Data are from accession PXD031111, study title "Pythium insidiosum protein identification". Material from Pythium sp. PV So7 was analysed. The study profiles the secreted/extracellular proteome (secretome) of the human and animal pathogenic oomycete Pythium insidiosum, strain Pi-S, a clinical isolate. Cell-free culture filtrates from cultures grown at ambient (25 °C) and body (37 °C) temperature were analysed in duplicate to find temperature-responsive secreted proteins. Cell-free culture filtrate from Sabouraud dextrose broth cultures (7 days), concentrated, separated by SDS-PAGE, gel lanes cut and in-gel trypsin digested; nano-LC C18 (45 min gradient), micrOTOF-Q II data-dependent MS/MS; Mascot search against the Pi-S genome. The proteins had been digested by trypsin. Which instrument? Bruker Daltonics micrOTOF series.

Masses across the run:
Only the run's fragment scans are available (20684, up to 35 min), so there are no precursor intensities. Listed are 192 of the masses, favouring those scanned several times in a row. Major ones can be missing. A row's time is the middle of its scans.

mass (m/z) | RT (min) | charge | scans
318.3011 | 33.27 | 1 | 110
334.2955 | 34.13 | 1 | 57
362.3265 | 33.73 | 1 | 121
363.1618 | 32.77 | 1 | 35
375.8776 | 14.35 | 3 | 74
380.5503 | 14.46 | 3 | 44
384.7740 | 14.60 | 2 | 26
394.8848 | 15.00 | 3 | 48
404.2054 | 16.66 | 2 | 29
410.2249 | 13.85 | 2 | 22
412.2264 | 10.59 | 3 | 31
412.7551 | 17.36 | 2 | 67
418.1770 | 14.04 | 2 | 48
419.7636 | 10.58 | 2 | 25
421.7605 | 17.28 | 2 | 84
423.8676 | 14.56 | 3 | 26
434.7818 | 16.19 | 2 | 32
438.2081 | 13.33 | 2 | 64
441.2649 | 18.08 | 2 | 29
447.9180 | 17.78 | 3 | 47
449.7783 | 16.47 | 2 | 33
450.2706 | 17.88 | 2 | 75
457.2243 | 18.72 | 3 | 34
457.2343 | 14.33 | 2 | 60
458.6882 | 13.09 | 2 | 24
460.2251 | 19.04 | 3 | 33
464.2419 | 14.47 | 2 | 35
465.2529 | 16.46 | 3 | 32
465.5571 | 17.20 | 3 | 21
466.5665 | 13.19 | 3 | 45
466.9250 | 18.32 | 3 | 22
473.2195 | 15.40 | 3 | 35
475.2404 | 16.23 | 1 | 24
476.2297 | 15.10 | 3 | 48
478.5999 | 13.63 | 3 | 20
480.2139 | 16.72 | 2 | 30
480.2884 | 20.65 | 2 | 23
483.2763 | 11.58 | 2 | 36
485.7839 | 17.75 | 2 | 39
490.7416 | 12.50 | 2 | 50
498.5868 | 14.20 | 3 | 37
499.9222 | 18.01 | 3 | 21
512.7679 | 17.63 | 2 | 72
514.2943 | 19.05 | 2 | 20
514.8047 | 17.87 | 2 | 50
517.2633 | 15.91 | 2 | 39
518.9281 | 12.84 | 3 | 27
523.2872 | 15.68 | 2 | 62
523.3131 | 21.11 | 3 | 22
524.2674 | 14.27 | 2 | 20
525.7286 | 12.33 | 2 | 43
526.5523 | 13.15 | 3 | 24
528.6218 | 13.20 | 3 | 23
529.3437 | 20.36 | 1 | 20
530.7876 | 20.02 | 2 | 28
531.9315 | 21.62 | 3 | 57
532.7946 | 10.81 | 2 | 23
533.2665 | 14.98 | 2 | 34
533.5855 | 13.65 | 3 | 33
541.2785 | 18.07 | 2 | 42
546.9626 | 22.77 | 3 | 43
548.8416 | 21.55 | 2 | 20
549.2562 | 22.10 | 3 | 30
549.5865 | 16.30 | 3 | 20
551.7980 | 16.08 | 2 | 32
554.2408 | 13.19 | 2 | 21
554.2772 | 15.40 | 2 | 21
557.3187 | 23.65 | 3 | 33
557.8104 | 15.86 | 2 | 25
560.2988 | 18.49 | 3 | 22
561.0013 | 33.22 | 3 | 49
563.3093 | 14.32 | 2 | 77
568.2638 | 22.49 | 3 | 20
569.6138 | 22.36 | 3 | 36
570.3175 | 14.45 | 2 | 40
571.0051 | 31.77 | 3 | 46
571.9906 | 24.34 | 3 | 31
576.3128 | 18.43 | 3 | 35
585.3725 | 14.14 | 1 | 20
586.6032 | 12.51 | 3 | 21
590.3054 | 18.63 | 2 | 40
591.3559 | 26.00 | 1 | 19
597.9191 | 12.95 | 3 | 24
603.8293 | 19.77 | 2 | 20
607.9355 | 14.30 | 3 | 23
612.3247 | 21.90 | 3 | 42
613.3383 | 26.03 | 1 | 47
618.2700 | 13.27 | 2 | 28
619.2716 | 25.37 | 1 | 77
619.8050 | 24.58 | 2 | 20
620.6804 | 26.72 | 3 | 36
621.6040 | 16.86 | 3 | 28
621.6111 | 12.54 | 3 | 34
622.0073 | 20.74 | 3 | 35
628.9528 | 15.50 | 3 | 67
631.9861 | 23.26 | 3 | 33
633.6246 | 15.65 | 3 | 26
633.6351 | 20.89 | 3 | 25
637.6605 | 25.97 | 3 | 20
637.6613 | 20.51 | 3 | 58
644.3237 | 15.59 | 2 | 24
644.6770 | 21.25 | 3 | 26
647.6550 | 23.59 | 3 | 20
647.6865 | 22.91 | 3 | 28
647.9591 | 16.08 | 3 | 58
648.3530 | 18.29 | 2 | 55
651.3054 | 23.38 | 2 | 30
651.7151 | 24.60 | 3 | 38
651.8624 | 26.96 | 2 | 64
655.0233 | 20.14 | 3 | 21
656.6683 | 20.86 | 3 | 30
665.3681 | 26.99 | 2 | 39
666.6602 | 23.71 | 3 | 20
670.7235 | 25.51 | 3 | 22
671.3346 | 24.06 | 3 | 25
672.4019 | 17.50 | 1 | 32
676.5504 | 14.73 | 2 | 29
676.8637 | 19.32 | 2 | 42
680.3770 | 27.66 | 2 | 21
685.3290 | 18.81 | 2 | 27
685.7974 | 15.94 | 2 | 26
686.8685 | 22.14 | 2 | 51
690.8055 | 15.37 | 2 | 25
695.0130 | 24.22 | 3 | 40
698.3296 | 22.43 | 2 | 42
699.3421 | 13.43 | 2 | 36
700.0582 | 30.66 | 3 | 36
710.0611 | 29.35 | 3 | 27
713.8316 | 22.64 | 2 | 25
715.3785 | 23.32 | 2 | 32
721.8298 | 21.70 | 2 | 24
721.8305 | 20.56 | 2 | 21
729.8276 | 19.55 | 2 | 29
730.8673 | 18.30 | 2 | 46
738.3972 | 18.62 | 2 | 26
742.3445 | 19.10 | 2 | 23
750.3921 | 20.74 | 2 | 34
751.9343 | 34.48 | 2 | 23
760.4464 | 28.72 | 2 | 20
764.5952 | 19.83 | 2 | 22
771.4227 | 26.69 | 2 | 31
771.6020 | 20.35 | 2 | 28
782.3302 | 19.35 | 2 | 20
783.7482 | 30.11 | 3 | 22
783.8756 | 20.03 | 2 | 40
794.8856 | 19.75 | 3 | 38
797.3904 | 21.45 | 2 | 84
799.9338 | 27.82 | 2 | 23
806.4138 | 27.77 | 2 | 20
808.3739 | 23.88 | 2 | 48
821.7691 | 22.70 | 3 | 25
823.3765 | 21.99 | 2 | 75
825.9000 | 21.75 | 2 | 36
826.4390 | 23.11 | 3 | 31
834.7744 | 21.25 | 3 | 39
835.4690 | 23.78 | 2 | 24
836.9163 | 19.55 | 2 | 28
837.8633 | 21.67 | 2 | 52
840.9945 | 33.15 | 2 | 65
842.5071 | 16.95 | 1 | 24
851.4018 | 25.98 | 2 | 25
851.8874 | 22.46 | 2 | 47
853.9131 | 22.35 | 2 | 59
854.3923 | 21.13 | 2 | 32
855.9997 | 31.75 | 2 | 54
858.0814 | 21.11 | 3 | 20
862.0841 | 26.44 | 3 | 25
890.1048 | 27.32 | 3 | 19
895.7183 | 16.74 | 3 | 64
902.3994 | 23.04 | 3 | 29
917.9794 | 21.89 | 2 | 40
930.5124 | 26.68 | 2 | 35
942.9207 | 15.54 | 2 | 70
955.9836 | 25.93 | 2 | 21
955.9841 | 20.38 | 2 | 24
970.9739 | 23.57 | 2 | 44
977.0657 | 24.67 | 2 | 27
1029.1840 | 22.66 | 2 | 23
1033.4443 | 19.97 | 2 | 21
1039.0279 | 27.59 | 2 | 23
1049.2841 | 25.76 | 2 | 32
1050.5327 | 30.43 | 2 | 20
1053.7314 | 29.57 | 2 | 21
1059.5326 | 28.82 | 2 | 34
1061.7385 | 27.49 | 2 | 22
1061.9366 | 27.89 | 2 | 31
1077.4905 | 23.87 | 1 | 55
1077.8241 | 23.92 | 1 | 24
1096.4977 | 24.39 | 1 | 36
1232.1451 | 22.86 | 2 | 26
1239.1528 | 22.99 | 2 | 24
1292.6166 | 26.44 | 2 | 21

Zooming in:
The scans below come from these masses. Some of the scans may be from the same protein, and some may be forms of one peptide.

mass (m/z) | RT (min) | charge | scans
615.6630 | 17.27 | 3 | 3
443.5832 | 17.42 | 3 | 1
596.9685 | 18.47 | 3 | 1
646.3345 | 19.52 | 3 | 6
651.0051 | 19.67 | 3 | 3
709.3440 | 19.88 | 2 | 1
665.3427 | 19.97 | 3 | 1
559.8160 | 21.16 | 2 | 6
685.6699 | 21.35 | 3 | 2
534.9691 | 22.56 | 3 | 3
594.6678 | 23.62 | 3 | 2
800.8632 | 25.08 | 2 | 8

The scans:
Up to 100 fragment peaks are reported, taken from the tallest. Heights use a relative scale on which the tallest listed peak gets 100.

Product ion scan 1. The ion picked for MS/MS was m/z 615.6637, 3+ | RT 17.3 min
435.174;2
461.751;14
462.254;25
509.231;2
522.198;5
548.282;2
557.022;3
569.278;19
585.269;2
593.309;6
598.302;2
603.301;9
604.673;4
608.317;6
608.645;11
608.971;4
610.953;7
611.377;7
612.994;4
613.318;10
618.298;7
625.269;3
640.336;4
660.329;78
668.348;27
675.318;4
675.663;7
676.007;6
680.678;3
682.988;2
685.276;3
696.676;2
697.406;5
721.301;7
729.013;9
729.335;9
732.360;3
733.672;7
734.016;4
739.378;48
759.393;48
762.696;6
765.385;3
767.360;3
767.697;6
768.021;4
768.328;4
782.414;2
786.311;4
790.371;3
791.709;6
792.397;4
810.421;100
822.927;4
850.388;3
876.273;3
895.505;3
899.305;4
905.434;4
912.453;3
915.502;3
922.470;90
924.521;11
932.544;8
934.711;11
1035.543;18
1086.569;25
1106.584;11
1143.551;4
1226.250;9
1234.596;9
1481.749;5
Likeliest peptide: RNPSNVAAIYVGNENVK, 0.99
Identified fragments:
  462.254 b9(2+)
  569.278 b5
  603.301 y5
  613.318 b12-NH3(2+)
  660.329 y6
  668.348 b6
  739.378 b7
  759.393 y7
  792.397 b8-H2O
  810.421 b8
  905.434 y8-NH3
  922.470 y8
  1035.543 y9
  1086.569 b10
  1106.584 y10

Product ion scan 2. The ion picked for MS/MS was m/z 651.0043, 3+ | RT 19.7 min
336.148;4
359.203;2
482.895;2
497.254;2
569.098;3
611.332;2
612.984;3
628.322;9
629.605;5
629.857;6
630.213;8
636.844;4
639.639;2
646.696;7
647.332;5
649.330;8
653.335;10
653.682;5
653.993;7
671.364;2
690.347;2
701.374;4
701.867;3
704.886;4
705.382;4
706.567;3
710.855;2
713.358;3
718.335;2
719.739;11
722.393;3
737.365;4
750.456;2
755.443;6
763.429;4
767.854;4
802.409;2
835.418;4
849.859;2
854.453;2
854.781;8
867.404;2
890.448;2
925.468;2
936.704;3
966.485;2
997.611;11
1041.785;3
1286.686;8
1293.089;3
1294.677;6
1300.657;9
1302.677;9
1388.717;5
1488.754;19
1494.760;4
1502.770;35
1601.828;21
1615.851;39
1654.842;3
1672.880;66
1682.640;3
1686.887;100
Likeliest peptide: no confident match

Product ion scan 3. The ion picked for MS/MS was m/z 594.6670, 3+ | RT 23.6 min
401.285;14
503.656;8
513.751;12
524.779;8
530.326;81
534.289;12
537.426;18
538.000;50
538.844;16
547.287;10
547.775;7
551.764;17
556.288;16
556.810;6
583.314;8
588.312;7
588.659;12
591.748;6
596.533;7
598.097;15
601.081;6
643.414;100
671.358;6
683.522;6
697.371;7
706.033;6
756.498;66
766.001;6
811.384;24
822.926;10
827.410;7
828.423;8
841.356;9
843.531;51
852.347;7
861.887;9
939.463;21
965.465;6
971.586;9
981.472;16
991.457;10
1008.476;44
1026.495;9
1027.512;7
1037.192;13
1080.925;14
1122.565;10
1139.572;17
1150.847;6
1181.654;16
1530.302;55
Likeliest peptide: YKELYNQSLLELIR, 0.99
Identified fragments:
  401.285 y3
  513.751 b8(2+)
  530.326 y4
  534.289 b4
  588.659 precursor-H2O(3+)
  643.414 y5
  756.498 y6
  811.384 b6
  843.531 y7
  939.463 b7
  971.586 y8
  1008.476 b8-H2O
  1026.495 b8
  1122.565 b9-NH3
  1139.572 b9

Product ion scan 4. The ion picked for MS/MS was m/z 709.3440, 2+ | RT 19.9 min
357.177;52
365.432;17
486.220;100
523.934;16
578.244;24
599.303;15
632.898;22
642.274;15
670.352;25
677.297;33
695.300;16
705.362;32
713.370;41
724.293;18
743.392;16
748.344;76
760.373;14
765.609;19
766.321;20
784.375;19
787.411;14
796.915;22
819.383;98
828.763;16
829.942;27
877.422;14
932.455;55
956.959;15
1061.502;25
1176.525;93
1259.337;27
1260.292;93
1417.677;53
Likeliest peptide: (cam)-IADEIAAVC(cam)DGAR, 0.75; or another sequence or form, 0.25
Identified fragments:
  357.177 b3
  486.220 b4
  578.244 y5
  599.303 b5
  670.352 b6
  677.297 y6
  748.344 y7
  819.383 y8
  932.455 y9
  1061.502 y10
  1176.525 y11
  1417.677 precursor

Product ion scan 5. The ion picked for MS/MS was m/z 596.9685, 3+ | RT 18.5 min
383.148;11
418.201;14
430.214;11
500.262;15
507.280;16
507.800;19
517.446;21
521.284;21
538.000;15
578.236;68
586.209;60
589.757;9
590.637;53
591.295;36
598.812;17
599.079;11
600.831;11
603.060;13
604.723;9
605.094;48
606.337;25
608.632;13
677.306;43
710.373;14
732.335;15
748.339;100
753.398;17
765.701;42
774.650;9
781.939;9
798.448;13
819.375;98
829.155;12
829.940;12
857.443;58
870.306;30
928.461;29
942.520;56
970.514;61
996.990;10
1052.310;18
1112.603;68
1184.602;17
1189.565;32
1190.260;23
Likeliest peptide: DKGKIADEIAAVC(cam)DGAR, 0.90
Identified fragments:
  418.201 y4
  521.284 b10(2+)
  578.236 y5
  591.295 precursor-NH3(3+)
  606.337 b12(2+)
  677.306 y6
  710.373 b7-H2O
  748.339 y7
  819.375 y8
  857.443 b8
  942.520 a9
  970.514 b9
  1112.603 b11

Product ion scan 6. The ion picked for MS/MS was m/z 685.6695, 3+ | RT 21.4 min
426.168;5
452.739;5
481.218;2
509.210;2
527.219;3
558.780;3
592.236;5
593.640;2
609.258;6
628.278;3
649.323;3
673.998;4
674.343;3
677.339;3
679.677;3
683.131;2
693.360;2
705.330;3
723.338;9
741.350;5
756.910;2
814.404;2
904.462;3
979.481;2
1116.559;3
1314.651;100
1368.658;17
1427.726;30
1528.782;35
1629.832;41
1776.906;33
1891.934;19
Likeliest peptide: unknown

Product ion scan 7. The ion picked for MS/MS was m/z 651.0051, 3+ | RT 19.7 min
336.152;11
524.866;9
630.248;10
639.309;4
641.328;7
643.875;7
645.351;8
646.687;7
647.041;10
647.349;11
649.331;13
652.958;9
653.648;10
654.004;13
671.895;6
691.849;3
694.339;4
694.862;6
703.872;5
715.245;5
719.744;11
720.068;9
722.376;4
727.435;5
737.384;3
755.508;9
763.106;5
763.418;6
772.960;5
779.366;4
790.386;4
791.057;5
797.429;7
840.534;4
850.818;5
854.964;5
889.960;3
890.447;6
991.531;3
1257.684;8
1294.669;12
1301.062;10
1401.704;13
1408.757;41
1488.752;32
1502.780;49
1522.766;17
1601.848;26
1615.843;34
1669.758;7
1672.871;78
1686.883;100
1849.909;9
Likeliest peptide: no peptide assigned

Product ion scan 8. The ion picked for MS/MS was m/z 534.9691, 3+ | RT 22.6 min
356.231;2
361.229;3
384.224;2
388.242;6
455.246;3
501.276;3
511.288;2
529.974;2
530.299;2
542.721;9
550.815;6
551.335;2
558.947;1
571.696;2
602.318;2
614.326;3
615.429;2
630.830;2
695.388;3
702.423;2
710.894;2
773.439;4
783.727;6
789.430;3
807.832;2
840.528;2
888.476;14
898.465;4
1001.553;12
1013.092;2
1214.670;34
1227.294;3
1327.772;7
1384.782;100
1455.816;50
Likeliest peptide: FAGINVIDAAKDAGLK, 0.99
Identified fragments:
  384.224 internal GINV
  501.276 y10(2+)
  550.815 b11(2+)
  602.318 b6
  702.423 y7
  773.439 y8
  888.476 y9
  1001.553 y10
  1214.670 y12
  1327.772 y13
  1384.782 y14
  1455.816 y15

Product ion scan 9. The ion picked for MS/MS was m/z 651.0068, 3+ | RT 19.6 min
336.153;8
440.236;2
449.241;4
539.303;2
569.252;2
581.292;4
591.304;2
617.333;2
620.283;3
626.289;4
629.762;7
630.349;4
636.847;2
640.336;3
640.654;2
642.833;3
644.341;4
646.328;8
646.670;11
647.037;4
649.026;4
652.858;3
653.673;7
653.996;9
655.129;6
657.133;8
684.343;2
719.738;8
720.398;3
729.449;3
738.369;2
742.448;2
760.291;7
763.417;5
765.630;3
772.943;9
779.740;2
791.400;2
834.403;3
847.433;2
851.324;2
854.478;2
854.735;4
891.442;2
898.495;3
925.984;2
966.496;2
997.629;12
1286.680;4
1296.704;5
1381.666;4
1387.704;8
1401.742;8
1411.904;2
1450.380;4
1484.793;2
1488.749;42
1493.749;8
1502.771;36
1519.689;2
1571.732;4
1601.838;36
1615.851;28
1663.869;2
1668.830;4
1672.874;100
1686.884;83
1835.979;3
Likeliest peptide: unknown

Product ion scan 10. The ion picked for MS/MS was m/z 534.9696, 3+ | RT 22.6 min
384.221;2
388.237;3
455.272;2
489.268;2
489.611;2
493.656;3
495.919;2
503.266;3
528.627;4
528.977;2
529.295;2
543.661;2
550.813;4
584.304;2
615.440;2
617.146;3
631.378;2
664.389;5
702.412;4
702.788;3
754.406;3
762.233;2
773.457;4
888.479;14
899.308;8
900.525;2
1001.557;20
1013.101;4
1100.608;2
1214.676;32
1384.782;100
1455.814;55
The same precursor as scan 8 and at about the same time. Shared peaks include scan 8's b11(2+), y7, y8, y9, y10, y12, y14 and y15.
Likeliest peptide: FAGINVIDAAKDAGLK, 0.99
Identified fragments:
  503.266 b5
  529.295 precursor-NH3(3+)
  550.813 b11(2+)
  631.378 y6
  664.389 y13(2+)
  702.412 y7
  773.457 y8
  888.479 y9
  1001.557 y10
  1100.608 b11
  1214.676 y12
  1384.782 y14
  1455.814 y15

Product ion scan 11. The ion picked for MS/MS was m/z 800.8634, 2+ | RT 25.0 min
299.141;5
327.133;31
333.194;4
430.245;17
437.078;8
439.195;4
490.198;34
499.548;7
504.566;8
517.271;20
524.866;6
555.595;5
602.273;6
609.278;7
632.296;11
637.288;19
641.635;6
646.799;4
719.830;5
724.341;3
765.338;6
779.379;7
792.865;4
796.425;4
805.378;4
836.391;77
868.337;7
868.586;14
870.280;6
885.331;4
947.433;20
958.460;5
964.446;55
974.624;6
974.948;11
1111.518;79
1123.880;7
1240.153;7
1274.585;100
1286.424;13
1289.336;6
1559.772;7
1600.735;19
Likeliest peptide: YYYFQGFDSPWK, 0.99
Identified fragments:
  299.141 a2
  327.133 b2
  333.194 y2
  430.245 y3
  439.195 internal YFQ
  490.198 b3
  517.271 y4
  632.296 y5
  765.338 b5
  779.379 y6
  836.391 y7
  947.433 y8-NH3
  964.446 y8
  1111.518 y9
  1274.585 y10

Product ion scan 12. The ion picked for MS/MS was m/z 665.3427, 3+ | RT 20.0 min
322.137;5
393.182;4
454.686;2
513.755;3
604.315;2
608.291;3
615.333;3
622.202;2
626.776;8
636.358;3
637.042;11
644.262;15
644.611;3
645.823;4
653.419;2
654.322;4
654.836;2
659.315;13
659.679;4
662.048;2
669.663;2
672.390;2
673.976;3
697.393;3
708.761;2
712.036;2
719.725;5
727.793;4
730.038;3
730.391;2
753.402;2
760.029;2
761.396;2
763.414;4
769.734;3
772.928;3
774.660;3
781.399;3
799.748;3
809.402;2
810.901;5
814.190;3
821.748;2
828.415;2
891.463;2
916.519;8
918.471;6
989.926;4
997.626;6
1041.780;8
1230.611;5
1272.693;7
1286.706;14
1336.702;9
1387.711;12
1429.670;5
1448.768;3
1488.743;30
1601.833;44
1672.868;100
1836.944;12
Likeliest peptide: (cam)-TYALTDC(cam)DVRPVITNAK, 0.85; or another sequence or form, 0.15
Identified fragments:
  322.137 b2
  393.182 b3
  626.776 b10(2+)
  781.399 b13(2+)
  828.415 y15-NH3(2+)
  918.471 y16(2+)
  997.626 y9
  1272.693 y11
  1387.711 y12
  1488.743 y13
  1601.833 y14
  1672.868 y15

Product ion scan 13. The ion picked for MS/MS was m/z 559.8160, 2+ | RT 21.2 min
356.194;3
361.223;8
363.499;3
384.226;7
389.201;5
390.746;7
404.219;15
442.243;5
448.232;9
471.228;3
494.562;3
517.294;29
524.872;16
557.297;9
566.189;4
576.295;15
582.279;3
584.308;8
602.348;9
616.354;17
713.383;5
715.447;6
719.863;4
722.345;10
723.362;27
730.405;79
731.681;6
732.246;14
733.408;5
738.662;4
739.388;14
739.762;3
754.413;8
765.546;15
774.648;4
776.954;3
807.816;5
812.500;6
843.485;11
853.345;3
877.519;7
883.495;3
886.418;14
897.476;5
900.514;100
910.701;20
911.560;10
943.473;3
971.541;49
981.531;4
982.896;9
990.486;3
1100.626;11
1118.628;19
Relative to scan 8, this peptide measures about 484.27 Da lighter. Shifted by that mass: scan 8's y10 to 517.294 (y5 here), y12 to 730.405 (y7 here), y13 to 843.485 (y8 here), y14 to 900.514 (y9 here), y15 to 971.541 (y10 here).
Likeliest peptide: FAGINVIDAAK, 0.99
Identified fragments:
  404.219 y4
  442.243 y9-NH3(2+)
  517.294 y5
  584.308 b6-H2O
  616.354 y6
  713.383 y7-NH3
  730.405 y7
  843.485 y8
  883.495 y9-NH3
  900.514 y9
  971.541 y10

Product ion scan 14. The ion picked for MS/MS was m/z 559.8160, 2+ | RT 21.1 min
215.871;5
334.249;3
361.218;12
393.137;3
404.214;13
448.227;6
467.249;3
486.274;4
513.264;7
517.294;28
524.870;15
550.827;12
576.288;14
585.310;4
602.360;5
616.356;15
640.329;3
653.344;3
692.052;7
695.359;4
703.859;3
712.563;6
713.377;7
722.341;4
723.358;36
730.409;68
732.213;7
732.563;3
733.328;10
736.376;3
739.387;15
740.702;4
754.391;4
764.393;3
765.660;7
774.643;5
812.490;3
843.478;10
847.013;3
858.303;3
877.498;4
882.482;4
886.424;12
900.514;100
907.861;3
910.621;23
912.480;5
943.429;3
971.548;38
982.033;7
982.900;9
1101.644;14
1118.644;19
Same precursor as scan 13 and at about the same time. Shared peaks include that scan's y4, y5, y6, y7, y8, y9 and y10.
Likeliest peptide: FAGINVIDAAK, 0.99
Identified fragments:
  404.214 y4
  486.274 y10(2+)
  517.294 y5
  585.310 b6-NH3
  616.356 y6
  713.377 y7-NH3
  730.409 y7
  843.478 y8
  882.482 y9-H2O
  900.514 y9
  971.548 y10

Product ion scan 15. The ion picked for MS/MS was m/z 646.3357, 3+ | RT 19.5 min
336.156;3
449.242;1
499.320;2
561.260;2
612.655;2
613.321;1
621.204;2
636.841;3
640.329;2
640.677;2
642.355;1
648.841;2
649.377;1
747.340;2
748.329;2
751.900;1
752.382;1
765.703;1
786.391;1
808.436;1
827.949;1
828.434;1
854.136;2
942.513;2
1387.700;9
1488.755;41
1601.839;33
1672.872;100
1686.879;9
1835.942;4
Against scan 12, this peptide measures about 57.02 Da lighter. Recurring here: scan 12's y12, y13, y14 and y15. Moved by the same mass: scan 12's b3 to 336.156.
Likeliest peptide: TYALTDC(cam)DVRPVITNAK, 0.90
Identified fragments:
  336.156 b3
  449.242 b4
  499.320 y9(2+)
  612.655 y16(3+)
  636.841 y11(2+)
  640.329 precursor-H2O(3+)
  828.434 y15-NH3(2+)
  1387.700 y12
  1488.755 y13
  1601.839 y14
  1672.872 y15
  1835.942 y16

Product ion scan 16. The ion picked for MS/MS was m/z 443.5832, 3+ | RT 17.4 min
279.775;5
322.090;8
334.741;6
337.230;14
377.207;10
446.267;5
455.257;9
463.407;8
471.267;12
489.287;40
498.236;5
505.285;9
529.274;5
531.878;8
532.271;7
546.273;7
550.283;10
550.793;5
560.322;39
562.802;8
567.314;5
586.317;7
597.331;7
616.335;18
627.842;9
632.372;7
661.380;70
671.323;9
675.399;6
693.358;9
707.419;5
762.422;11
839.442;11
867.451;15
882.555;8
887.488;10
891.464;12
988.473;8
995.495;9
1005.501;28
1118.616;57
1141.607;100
Likeliest peptide: PLINETTAWKR, 0.99
Identified fragments:
  489.287 y3
  550.283 b5-NH3
  550.793 y9-H2O(2+)
  560.322 y4
  567.314 b5
  616.335 y10(2+)
  661.380 y5
  762.422 y6
  891.464 y7
  988.473 y8-NH3
  1005.501 y8
  1118.616 y9

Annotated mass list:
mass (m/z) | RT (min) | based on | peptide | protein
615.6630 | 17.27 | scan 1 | RNPSNVAAIYVGNENVK | glucan endo-1,3-beta-D-glucosidase (A0AAD5LAH7)
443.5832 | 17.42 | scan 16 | PLINETTAWKR | Glucose-6-phosphate isomerase (A0AAD5LV99)
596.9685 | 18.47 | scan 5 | DKGKIADEIAAVC(cam)DGAR | glucan endo-1,3-beta-D-glucosidase (A0AAD5LAH7)
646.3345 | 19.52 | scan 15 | TYALTDC(cam)DVRPVITNAK | glucan endo-1,3-beta-D-glucosidase (A0AAD5LQH1)
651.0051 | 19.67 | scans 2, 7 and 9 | unlabelled | -
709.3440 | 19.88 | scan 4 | (cam)-IADEIAAVC(cam)DGAR (uncertain) | glucan endo-1,3-beta-D-glucosidase (A0AAD5LAH7), if the peptide is right
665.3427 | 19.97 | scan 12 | (cam)-TYALTDC(cam)DVRPVITNAK | glucan endo-1,3-beta-D-glucosidase (A0AAD5LQH1)
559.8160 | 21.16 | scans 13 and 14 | FAGINVIDAAK | glucan endo-1,3-beta-D-glucosidase (A0AAD5LAH7)
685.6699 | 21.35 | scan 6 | unlabelled | -
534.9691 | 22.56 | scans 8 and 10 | FAGINVIDAAKDAGLK | glucan endo-1,3-beta-D-glucosidase (A0AAD5LAH7)
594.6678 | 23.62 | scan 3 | YKELYNQSLLELIR | Annexin (Annexin) Family (A0AAD5QEW2)
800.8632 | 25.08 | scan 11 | YYYFQGFDSPWK | glucan endo-1,3-beta-D-glucosidase (A0AAD5LQH1)

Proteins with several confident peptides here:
- Scans 1, 5, 8, 10, 13 and 14: 4 peptides of glucan endo-1,3-beta-D-glucosidase (P43SY_009662, A0AAD5LAH7, Pythium insidiosum). These scans cover residues 65-80 and 89-122 of its 410 residues. Scan 4 may belong here too.
- Scans 11, 12 and 15: 2 peptides of glucan endo-1,3-beta-D-glucosidase (P43SY_010081, A0AAD5LQH1, Pythium insidiosum). These scans cover residues 85-101 and 294-305 of its 409 residues.